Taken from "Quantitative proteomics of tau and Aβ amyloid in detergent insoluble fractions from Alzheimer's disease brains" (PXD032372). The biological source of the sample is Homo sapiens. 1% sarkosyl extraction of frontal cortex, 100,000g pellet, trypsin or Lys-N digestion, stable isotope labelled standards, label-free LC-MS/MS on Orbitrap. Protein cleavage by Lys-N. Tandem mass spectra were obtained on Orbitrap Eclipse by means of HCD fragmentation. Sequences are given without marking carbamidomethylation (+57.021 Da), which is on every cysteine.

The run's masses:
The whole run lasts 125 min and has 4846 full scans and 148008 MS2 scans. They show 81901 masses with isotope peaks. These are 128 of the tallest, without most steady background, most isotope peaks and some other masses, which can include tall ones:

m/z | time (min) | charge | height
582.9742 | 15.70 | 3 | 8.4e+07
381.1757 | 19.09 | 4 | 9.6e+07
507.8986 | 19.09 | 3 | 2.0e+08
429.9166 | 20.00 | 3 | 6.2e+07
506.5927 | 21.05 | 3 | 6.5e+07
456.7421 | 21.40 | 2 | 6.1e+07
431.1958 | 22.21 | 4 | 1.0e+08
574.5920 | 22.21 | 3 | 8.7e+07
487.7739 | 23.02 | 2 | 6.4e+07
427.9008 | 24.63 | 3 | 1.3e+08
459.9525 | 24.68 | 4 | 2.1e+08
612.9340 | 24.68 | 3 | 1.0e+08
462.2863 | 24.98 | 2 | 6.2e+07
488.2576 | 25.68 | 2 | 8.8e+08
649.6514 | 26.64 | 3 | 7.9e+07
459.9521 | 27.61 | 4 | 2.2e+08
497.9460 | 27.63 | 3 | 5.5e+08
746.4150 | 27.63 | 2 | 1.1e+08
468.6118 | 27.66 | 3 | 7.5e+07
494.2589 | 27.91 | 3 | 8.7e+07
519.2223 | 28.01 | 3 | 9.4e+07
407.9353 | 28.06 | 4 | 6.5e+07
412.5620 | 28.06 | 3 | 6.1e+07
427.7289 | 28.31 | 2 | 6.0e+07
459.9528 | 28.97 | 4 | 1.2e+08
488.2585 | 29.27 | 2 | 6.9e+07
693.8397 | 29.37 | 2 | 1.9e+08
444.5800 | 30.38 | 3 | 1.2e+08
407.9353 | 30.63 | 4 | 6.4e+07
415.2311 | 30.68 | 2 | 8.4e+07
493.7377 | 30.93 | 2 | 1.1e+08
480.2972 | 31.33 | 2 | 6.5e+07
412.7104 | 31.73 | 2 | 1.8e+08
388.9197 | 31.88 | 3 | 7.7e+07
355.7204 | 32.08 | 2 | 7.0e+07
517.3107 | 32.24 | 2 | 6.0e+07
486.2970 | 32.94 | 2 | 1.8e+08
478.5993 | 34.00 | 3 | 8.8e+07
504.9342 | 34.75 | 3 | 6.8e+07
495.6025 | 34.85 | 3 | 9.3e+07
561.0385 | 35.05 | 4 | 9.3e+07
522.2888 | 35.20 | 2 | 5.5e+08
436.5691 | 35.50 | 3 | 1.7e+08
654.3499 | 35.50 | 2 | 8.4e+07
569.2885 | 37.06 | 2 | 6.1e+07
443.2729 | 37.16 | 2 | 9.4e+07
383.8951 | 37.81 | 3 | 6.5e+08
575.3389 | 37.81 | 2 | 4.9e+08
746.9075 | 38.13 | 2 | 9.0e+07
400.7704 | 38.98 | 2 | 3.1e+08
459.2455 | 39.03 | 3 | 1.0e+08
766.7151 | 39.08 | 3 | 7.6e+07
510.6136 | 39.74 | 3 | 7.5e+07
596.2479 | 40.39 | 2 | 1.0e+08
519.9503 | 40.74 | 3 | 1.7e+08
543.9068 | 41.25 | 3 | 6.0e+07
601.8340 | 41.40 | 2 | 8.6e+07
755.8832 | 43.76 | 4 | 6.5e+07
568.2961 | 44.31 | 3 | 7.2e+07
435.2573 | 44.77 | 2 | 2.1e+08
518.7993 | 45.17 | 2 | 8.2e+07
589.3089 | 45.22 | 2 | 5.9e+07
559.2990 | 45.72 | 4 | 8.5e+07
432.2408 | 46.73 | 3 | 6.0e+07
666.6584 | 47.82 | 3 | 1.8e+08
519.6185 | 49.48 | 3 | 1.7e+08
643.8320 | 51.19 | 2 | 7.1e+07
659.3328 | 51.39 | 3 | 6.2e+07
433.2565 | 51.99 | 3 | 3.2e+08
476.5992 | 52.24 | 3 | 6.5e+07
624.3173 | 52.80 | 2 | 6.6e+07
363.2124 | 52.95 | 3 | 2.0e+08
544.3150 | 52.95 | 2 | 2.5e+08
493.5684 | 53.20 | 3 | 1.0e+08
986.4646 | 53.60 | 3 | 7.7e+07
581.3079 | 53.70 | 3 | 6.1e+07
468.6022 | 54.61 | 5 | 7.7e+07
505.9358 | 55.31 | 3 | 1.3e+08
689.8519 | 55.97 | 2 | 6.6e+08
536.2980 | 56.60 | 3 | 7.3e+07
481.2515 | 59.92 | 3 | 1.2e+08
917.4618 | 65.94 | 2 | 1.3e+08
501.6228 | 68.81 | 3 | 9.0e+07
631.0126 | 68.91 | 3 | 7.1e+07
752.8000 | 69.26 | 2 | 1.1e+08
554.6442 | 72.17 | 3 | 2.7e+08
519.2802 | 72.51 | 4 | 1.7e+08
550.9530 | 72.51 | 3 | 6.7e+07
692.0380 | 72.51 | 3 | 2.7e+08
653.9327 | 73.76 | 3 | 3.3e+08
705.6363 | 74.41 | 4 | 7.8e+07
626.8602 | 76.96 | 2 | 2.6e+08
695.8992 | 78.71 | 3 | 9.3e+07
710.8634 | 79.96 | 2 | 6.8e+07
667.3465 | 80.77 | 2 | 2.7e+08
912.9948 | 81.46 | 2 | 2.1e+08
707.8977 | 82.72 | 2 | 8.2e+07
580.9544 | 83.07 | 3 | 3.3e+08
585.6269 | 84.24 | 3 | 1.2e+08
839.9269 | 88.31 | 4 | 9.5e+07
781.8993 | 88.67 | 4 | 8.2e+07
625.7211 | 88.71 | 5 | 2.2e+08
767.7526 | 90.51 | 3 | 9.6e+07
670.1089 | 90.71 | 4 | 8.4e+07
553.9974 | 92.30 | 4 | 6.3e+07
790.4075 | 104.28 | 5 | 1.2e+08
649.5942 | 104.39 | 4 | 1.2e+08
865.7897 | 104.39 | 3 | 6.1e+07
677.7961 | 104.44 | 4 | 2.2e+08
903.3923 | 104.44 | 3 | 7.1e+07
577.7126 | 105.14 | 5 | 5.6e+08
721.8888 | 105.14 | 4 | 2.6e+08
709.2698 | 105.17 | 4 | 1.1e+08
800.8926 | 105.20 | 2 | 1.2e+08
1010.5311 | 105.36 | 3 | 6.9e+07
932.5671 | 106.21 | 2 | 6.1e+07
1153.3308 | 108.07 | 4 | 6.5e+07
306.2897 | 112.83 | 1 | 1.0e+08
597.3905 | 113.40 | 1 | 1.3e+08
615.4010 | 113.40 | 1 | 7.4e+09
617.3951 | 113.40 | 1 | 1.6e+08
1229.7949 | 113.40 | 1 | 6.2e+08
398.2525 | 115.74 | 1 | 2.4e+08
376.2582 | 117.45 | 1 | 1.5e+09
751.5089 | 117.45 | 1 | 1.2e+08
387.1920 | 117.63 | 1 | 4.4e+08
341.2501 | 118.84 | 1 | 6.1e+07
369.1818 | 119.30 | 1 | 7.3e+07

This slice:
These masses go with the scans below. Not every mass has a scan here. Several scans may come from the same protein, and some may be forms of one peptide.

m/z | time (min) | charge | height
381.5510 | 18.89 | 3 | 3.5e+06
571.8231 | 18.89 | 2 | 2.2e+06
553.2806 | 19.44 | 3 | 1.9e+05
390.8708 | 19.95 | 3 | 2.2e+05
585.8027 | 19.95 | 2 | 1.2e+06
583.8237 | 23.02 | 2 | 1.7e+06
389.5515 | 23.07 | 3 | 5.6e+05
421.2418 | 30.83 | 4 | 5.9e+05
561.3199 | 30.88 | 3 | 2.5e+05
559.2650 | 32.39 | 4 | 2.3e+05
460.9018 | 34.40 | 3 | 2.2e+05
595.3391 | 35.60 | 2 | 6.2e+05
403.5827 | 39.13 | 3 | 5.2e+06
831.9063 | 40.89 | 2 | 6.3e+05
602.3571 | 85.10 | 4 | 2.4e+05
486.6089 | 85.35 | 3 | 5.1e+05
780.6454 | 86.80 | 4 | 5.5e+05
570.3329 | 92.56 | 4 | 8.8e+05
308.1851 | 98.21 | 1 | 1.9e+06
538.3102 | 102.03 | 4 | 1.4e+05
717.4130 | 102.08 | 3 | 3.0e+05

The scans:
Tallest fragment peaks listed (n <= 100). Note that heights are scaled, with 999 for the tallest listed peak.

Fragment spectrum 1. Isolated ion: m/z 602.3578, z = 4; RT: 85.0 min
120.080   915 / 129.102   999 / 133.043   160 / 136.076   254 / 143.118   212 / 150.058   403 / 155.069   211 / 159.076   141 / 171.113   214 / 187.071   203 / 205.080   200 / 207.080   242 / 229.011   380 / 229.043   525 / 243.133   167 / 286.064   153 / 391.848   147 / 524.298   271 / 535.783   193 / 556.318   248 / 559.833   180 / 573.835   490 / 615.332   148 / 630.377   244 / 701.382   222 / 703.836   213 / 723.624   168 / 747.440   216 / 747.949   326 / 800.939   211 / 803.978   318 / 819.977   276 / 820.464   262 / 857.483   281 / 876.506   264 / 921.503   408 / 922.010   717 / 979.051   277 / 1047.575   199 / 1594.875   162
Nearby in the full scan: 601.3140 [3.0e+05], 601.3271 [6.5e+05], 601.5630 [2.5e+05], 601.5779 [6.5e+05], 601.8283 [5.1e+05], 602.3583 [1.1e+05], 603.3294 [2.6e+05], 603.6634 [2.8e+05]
Assignment: KTAVETAVLLLRIDDIVSGHKK
Posterior probability: 0.90
From: T-complex protein 1 subunit gamma (CCT3, P49368)
Peak labels: 129.102 y1-H2O, 803.978 y14++, 819.977 b15++, 876.506 b16++, 556.318 y5, 701.382 b7, 747.440 y13++

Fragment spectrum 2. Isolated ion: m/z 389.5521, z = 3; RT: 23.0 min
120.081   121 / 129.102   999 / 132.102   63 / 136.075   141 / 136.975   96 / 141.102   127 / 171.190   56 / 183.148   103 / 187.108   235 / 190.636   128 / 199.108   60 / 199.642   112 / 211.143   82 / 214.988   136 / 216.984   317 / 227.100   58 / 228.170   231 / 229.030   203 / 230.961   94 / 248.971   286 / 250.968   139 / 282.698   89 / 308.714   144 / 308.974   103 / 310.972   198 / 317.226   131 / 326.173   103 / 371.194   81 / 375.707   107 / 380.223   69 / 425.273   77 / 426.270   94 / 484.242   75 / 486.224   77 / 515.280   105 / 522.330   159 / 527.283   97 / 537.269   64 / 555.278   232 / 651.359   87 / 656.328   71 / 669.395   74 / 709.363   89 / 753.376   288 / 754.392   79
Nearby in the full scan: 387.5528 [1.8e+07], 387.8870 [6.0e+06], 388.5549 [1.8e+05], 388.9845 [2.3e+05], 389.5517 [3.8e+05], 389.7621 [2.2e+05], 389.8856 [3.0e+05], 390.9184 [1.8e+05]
Assignment: KVPTPEKEAPA
Posterior probability: 0.90
From: Neurofilament heavy polypeptide (NEFH, P12036)
Peak labels: 187.108 y2, 228.170 b2, 515.280 y5, 426.270 b4, 211.143 b2-NH3, 371.194 y7++

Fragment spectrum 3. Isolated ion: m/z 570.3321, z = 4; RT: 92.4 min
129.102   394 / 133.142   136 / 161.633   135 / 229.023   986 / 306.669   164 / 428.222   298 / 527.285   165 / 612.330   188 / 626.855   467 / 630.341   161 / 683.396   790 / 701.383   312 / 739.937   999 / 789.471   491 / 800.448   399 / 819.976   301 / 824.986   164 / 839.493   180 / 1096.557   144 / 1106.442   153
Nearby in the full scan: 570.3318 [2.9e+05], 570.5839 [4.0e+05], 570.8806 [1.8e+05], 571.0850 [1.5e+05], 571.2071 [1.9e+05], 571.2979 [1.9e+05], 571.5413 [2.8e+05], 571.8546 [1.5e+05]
Relative to scan 1, this peptide measures about 128.10 Da lighter. The peaks in common include that scan's b7 and b15++. Moved by the same mass, divided by the ion's charge: scan 1's y5 to 428.222 (y4 here), y13++ to 683.396 (y12++ here), y14++ to 739.937 (y13++ here).
Assignment: KTAVETAVLLLRIDDIVSGHK
Posterior probability: 0.90
From: T-complex protein 1 subunit gamma (CCT3, P49368)
Peak labels: 739.937 y13++, 683.396 y12++, 789.471 y14++, 626.855 y11++, 800.448 b8, 129.102 y1-H2O, 701.383 b7, 819.976 b15++, 428.222 y4, 612.330 b6-H2O, 527.285 y5, 824.986 y15++, 306.669 b6-H2O++, 630.341 b6

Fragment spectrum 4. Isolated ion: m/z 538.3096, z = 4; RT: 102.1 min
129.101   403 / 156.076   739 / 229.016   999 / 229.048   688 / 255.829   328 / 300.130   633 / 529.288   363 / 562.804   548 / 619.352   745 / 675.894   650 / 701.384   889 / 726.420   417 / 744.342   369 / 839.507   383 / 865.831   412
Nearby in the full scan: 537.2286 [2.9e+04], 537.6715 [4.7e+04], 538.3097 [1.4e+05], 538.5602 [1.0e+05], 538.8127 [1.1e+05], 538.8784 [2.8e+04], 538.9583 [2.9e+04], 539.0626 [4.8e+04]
Relative to scan 3, the neutral mass is about 128.09 Da lighter. Shared peaks include scan 3's b7. Moved by the same mass, divided by the ion's charge: that scan's y4 to 300.130 (y3 here), y11++ to 562.804 (y10++ here), y12++ to 619.352 (y11++ here), y13++ to 675.894 (y12++ here).
Assignment: KTAVETAVLLLRIDDIVSGH
Posterior probability: 0.90
From: T-complex protein 1 subunit gamma (CCT3, P49368)
Peak labels: 701.384 b7, 619.352 y11++, 156.076 y1, 675.894 y12++, 300.130 y3, 562.804 y10++, 529.288 b5

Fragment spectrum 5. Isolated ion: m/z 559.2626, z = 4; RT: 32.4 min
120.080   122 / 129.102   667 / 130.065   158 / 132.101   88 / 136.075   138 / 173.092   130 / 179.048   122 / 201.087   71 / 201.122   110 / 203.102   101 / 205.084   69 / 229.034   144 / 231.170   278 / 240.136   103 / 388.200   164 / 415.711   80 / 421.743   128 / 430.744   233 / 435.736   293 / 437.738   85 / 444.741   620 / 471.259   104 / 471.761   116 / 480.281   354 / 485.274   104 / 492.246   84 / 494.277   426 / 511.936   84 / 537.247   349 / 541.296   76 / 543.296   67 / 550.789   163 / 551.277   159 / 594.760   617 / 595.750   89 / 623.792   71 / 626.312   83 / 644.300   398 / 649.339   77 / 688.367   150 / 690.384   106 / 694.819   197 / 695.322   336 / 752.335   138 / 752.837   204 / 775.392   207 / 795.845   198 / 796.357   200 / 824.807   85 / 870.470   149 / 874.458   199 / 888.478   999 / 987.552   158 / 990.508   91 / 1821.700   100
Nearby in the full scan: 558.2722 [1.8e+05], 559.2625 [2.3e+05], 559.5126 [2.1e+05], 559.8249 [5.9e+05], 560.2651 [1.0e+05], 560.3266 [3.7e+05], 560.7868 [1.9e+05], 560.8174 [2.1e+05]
Assignment: KVEWTSDTVDNEHMGRRSS
Posterior probability: 0.90
From: E3 ubiquitin-protein ligase PPP1R11 (PPP1R11, O60927)
Peak labels: 594.760 y10++, 644.300 y11++, 537.247 y9++, 752.837 y13++ 13C, 795.845 y14++, 694.819 y12++, 752.335 y13++, 415.711 y7++, 543.296 b4
Likely interfering peptide: KEKGSSASLVL [z=2] - 132.101 y1, 231.170 y2, 688.367 b7, 775.392 b8, 888.478 b9, 987.552 b10

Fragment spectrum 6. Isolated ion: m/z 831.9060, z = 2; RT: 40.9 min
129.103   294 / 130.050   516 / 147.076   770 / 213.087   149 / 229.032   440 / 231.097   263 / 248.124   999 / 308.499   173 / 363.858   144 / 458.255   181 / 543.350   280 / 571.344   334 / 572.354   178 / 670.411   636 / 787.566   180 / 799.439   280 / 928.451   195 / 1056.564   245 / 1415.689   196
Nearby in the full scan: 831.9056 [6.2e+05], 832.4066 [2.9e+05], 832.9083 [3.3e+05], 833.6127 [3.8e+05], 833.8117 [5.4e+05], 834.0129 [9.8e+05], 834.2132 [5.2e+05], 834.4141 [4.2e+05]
Assignment: KETVIVEEQTEETQ
Posterior probability: 0.90
From: Neurofilament heavy polypeptide (NEFH, P12036)
Peak labels: 248.124 y2, 147.076 y1, 670.411 b6, 130.050 y1-NH3, 571.344 b5, 543.350 a5, 231.097 y2-NH3, 1056.564 b9, 1415.689 b12

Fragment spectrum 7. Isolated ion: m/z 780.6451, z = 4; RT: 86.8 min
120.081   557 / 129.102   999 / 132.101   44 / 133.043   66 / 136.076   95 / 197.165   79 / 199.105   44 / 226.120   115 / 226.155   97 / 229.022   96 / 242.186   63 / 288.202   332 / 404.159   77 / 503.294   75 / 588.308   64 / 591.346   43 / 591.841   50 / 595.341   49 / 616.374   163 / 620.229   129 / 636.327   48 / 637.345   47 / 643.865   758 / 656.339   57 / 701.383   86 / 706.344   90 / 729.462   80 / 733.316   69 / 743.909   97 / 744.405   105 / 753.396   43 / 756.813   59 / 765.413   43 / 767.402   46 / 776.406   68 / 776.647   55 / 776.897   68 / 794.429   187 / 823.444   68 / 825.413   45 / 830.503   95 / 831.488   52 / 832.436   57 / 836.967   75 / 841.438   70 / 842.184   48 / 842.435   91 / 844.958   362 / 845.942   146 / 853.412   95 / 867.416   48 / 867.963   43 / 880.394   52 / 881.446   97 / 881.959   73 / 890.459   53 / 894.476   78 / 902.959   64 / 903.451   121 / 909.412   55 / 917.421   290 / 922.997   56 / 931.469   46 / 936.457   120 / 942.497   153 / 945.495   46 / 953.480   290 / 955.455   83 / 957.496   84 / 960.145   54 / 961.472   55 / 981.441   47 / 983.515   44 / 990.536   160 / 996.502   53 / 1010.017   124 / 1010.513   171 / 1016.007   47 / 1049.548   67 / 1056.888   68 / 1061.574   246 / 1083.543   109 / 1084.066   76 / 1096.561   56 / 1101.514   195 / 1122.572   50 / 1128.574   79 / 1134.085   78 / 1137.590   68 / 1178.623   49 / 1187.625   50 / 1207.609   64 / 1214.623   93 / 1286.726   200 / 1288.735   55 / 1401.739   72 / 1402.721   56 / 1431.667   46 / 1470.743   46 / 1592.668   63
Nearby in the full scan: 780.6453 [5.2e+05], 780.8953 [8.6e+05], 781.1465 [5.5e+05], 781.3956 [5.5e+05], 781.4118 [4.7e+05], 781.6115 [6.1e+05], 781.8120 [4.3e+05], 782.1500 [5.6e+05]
Assignment: KIGDEYFTFITDCKDPKACTILLRGAS
Posterior probability: 0.99
From: T-complex protein 1 subunit gamma (CCT3, P49368)
Peak labels: 643.865 y12++, 120.081 imm. F, 917.421 b15++, 953.480 y17++, 1061.574 y10, 1286.726 y12, 1101.514 b9, 1010.513 y18++ 13C, 616.374 y6, 990.536 y9, 1010.017 y18++, 936.457 b8-H2O, 1083.543 y19++, 226.155 internal PK, 136.076 imm. Y, 830.503 y8, 853.412 b7, 1214.623 b10, 706.344 b6, 701.383 y13++, 729.462 y7, 1134.085 y20++, 404.159 internal DCK, 503.294 y5, 1401.739 y13, 133.043 imm. C(cam), 902.959 y16++, 1207.609 y21++, 242.186 b2, 960.145 y25+++, 595.341 y11++, 825.413 a7, 199.105 b4-NH3++, 765.413 y14++

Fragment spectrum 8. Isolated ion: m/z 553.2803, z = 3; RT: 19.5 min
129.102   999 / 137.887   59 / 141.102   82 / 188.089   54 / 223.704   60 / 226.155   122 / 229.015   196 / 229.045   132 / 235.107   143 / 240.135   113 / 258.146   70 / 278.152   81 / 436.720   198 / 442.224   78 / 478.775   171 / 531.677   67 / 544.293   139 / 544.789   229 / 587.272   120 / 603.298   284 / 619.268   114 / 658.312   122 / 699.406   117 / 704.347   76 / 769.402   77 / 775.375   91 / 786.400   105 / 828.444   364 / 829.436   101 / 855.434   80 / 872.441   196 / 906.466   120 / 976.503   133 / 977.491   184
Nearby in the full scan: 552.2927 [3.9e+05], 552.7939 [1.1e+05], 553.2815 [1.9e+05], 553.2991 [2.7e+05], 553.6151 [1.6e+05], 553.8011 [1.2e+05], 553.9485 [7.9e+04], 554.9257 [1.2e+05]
Assignment: KAEEEKAPATPKTEE
Posterior probability: 0.90
From: Neurofilament heavy polypeptide (NEFH, P12036)
Peak labels: 603.298 y5, 436.720 y8++, 872.441 y8, 587.272 b5, 240.135 internal APA, 786.400 b7, 775.375 y7, 442.224 b8++, 704.347 y6

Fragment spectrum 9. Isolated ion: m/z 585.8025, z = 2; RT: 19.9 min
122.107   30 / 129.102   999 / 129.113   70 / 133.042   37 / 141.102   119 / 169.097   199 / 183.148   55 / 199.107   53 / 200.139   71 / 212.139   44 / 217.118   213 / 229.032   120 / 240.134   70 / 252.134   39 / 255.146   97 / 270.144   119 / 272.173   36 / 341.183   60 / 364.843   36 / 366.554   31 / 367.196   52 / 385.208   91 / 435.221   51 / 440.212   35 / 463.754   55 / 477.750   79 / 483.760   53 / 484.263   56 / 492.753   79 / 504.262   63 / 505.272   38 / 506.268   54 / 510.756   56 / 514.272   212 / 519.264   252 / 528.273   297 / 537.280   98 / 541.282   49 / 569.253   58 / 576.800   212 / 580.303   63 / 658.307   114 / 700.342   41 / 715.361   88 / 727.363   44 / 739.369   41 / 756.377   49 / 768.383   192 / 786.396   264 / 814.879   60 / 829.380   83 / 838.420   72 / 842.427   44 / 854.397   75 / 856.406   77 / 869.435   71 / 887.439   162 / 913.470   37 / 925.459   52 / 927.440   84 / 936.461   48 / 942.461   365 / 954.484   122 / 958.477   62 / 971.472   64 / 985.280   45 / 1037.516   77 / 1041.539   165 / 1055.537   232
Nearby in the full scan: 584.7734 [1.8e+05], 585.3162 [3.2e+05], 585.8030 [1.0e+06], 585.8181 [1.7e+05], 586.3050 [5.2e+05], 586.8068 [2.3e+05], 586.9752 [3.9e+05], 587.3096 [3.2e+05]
Against scan 8, this peptide measures about 487.23 Da lighter. Recurring here: that scan's b7. Moved by the same mass: scan 8's y6 to 217.118 (y2 here), y8 to 385.208 (y4 here).
Assignment: KAEEEKAPATP
Posterior probability: 0.99
From: Neurofilament heavy polypeptide (NEFH, P12036)
Peak labels: 528.273 b10++, 786.396 b7, 519.264 b10-H2O++, 1055.537 b10, 217.118 y2, 576.800 precursor-H2O++, 768.383 b7-H2O, 954.484 b9, 270.144 y3-H2O, 385.208 y4, 715.361 b6, 477.750 b9++, 1037.516 b10-H2O, 200.139 b2, 240.134 internal APA, 971.472 y9, 341.183 internal APAT, 569.253 b5-H2O, 199.107 y2-H2O, 367.196 y4-H2O, 842.427 y8, 440.212 b4-H2O

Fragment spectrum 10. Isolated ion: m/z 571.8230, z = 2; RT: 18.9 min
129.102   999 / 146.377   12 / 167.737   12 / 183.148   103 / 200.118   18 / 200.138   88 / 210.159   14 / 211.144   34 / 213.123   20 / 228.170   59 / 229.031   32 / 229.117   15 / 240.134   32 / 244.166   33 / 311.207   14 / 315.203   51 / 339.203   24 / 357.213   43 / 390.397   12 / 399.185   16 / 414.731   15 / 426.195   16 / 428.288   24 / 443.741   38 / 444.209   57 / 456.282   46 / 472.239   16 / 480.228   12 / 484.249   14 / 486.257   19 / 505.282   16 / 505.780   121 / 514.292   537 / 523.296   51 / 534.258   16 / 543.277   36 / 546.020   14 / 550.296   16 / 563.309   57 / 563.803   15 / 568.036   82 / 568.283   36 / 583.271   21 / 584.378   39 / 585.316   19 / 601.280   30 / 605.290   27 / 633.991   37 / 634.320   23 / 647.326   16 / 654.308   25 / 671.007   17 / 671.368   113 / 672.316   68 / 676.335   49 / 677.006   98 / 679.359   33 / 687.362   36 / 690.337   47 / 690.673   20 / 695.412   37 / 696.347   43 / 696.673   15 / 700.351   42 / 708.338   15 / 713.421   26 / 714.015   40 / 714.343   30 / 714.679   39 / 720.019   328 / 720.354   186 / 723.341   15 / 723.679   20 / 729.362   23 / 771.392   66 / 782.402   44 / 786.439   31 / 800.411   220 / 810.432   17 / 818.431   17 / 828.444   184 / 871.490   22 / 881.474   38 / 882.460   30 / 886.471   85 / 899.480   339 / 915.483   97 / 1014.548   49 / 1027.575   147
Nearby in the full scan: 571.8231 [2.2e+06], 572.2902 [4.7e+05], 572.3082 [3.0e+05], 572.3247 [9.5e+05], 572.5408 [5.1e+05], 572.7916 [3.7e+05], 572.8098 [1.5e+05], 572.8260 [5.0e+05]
Assignment: KVEVKEDAKP
Posterior probability: 0.99
From: Neurofilament heavy polypeptide (NEFH, P12036)
Peak labels: 514.292 b9++, 899.480 b8, 828.444 b7, 1027.575 b9, 505.780 b9-NH3++, 915.483 y8, 228.170 b2, 444.209 internal KEDA, 563.309 precursor-NH3++, 315.203 y3, 1014.548 y9, 456.282 b4, 357.213 b3, 584.378 b5, 881.474 b8-H2O, 695.412 b6-H2O, 687.362 y6, 211.144 b2-NH3, 244.166 y2, 786.439 y7, 882.460 b8-NH3, 713.421 b6, 428.288 a4, 339.203 b3-H2O, 871.490 a8, 486.257 internal EVKE, 810.432 b7-H2O, 505.282 b9-H2O++, 472.239 internal VKED, 414.731 b7++, 210.159 b2-H2O

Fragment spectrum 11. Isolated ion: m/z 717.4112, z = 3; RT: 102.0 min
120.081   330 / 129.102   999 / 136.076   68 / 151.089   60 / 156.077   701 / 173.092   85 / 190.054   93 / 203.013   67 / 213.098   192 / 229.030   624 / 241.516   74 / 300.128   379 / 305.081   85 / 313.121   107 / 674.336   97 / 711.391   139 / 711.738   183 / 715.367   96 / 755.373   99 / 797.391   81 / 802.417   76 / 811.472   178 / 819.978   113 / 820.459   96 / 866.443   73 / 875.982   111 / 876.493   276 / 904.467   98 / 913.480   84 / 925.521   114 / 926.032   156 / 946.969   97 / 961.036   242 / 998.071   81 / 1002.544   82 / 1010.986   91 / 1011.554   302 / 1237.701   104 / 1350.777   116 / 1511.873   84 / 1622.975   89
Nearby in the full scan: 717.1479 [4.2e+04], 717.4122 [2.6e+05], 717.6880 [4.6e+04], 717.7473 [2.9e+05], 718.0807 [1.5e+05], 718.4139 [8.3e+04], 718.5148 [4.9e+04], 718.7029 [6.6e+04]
Assignment: KTAVETAVLLLRIDDIVSGH
Posterior probability: 0.99
From: T-complex protein 1 subunit gamma (CCT3, P49368)
Peak labels: 156.077 y1, 300.128 y3, 1011.554 y19++, 961.036 y18++, 213.098 y2, 711.738 precursor-NH3+++, 811.472 y15++, 1350.777 y12, 925.521 y17++, 819.978 b15++, 875.982 y16++, 1237.701 y11, 173.092 internal TA, 1002.544 y19-H2O++, 998.071 b19++

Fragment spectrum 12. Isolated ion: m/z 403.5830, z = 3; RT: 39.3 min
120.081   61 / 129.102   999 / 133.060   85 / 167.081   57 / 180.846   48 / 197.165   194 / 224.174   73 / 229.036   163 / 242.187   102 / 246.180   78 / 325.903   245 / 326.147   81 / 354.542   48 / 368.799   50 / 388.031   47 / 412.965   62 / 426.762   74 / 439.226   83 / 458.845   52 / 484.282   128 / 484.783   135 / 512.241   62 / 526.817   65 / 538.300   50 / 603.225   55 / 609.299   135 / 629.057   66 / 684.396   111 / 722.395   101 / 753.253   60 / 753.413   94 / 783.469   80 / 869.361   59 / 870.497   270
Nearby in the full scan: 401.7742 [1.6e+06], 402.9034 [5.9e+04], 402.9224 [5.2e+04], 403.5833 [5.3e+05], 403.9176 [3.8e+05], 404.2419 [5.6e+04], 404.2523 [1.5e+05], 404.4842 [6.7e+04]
Assignment: KIPSVSTHIKV
Posterior probability: 0.99
From: Neurofilament heavy polypeptide (NEFH, P12036)
Peak labels: 870.497 y8, 484.783 y9++ 13C, 609.299 internal PSVSTH, 484.282 y9++, 684.396 y6, 242.187 b2, 439.226 internal STHI, 326.147 internal STH, 783.469 y7, 246.180 y2, 224.174 b2-H2O

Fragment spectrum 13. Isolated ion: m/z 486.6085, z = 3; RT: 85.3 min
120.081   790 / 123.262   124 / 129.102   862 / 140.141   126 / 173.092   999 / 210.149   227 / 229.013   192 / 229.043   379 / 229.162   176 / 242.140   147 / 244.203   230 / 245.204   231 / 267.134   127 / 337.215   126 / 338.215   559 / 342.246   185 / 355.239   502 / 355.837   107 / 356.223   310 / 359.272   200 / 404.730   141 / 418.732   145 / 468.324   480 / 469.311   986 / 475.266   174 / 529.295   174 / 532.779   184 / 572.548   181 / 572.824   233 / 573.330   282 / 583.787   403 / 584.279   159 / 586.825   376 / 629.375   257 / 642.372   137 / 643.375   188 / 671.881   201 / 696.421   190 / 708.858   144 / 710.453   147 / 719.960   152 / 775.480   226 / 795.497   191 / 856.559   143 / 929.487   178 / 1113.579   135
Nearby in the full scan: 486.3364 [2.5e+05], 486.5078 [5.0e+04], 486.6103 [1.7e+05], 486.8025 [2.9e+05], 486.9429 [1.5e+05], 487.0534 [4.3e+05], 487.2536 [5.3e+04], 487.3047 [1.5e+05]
Assignment: KTIADIIRTCLGP
Posterior probability: 0.90
From: T-complex protein 1 subunit gamma (CCT3, P49368)
Peak labels: 173.092 y2, 586.825 b10++, 671.881 b12++, 643.375 b11++, 529.295 b5, 642.372 b6

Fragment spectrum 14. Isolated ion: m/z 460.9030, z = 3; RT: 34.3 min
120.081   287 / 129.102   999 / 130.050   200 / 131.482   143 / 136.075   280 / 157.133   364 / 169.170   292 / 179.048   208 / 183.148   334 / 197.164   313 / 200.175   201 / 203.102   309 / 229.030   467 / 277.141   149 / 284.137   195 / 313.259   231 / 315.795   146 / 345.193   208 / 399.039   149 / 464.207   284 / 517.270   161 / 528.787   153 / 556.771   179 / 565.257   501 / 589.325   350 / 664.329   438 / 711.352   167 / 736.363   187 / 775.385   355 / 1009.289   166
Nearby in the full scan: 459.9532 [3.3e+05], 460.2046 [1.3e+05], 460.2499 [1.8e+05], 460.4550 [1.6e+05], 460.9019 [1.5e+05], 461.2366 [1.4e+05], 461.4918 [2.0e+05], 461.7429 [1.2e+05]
Assignment: none found

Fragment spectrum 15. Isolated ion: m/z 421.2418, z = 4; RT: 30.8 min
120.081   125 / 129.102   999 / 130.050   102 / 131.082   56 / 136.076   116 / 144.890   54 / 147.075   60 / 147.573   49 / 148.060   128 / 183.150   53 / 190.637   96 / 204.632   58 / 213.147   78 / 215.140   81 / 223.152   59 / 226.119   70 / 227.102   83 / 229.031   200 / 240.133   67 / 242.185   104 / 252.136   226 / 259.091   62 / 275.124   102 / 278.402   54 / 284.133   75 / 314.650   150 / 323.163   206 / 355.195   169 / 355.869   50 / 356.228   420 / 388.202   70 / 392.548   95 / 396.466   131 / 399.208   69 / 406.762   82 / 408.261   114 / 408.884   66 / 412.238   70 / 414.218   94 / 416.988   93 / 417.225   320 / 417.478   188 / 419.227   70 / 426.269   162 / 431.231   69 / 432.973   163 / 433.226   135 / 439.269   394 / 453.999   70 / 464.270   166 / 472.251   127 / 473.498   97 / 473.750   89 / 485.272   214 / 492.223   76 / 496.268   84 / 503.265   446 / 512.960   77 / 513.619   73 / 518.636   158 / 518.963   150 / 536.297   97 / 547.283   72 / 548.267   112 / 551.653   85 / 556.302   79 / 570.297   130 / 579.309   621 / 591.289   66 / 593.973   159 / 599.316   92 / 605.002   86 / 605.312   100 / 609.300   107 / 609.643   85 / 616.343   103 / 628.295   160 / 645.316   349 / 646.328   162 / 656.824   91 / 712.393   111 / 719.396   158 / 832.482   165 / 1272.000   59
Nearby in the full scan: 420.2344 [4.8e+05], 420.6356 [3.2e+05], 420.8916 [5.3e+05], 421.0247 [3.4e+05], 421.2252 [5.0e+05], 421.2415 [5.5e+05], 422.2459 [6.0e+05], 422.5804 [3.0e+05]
Assignment: KIPSVSTHIKVKSEE
Posterior probability: 0.99
From: Neurofilament heavy polypeptide (NEFH, P12036)
Peak labels: 579.309 y10++, 417.225 b8-NH3++, 485.272 y8++, 832.482 y7, 426.269 b4, 719.396 y6, 570.297 y10-H2O++, 148.060 y1, 408.261 b4-H2O, 609.300 internal PSVSTH, 242.185 b2, 130.050 y1-H2O, 416.988 precursor-NH3++++, 492.223 y4, 591.289 y5, 259.091 y2-H2O, 204.632 b4-H2O++

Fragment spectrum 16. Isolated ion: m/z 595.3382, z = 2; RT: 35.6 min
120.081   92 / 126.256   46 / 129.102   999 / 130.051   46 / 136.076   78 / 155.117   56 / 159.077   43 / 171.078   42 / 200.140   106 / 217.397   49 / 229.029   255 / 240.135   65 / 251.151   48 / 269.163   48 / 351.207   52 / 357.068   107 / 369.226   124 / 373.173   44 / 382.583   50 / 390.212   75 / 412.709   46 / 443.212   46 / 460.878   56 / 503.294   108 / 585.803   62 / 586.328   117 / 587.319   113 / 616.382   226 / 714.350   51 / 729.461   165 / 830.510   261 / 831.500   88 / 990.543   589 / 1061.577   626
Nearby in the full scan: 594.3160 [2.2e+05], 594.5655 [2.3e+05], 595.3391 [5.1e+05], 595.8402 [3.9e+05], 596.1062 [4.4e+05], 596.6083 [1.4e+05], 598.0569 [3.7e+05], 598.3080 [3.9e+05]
Relative to scan 7, the neutral mass is about 1929.89 Da lighter. Recurring here: that scan's y5, y6, y7, y8, y9 and y10.
Assignment: KACTILLRGAS
Posterior probability: 0.99
From: T-complex protein 1 subunit gamma (CCT3, P49368)
Peak labels: 1061.577 y10, 990.543 y9, 830.510 y8, 616.382 y6, 729.461 y7, 586.328 precursor-H2O++, 503.294 y5, 200.140 b2, 390.212 y4, 443.212 b4-H2O, 159.077 y2-H2O

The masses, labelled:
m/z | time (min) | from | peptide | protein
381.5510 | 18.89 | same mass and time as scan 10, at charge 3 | KVEVKEDAKP | NEFH
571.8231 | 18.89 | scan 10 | KVEVKEDAKP | NEFH
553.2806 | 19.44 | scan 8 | KAEEEKAPATPKTEE | NEFH
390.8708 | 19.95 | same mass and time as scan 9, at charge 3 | KAEEEKAPATP | NEFH
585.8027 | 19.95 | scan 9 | KAEEEKAPATP | NEFH
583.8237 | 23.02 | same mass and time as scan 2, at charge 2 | KVPTPEKEAPA | NEFH
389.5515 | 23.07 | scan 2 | KVPTPEKEAPA | NEFH
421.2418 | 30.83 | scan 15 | KIPSVSTHIKVKSEE | NEFH
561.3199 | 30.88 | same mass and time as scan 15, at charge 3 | KIPSVSTHIKVKSEE | NEFH
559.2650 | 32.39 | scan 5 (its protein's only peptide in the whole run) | KVEWTSDTVDNEHMGRRSS | PPP1R11 (rests on one peptide)
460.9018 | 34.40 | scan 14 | not assigned | -
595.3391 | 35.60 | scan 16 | KACTILLRGAS | CCT3
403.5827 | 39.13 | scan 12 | KIPSVSTHIKV | NEFH
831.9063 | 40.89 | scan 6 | KETVIVEEQTEETQ | NEFH
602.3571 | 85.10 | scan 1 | KTAVETAVLLLRIDDIVSGHKK | CCT3
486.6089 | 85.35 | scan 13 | KTIADIIRTCLGP | CCT3
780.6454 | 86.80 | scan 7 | KIGDEYFTFITDCKDPKACTILLRGAS | CCT3
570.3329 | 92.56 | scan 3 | KTAVETAVLLLRIDDIVSGHK | CCT3
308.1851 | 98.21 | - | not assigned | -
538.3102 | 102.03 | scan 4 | KTAVETAVLLLRIDDIVSGH | CCT3
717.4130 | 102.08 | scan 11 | KTAVETAVLLLRIDDIVSGH | CCT3

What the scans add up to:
- Scans 1, 3, 4, 7, 11, 13 and 16: 6 peptides of T-complex protein 1 subunit gamma (CCT3, P49368). These scans cover residues 31-43, 354-380 and 507-528 of its 545 residues.
- Scans 2, 6, 8, 9, 10, 12 and 15: 7 peptides of Neurofilament heavy polypeptide (NEFH, P12036). These scans cover residues 428-442, 452-465, 841-855 and 902-922 of its 1020 residues.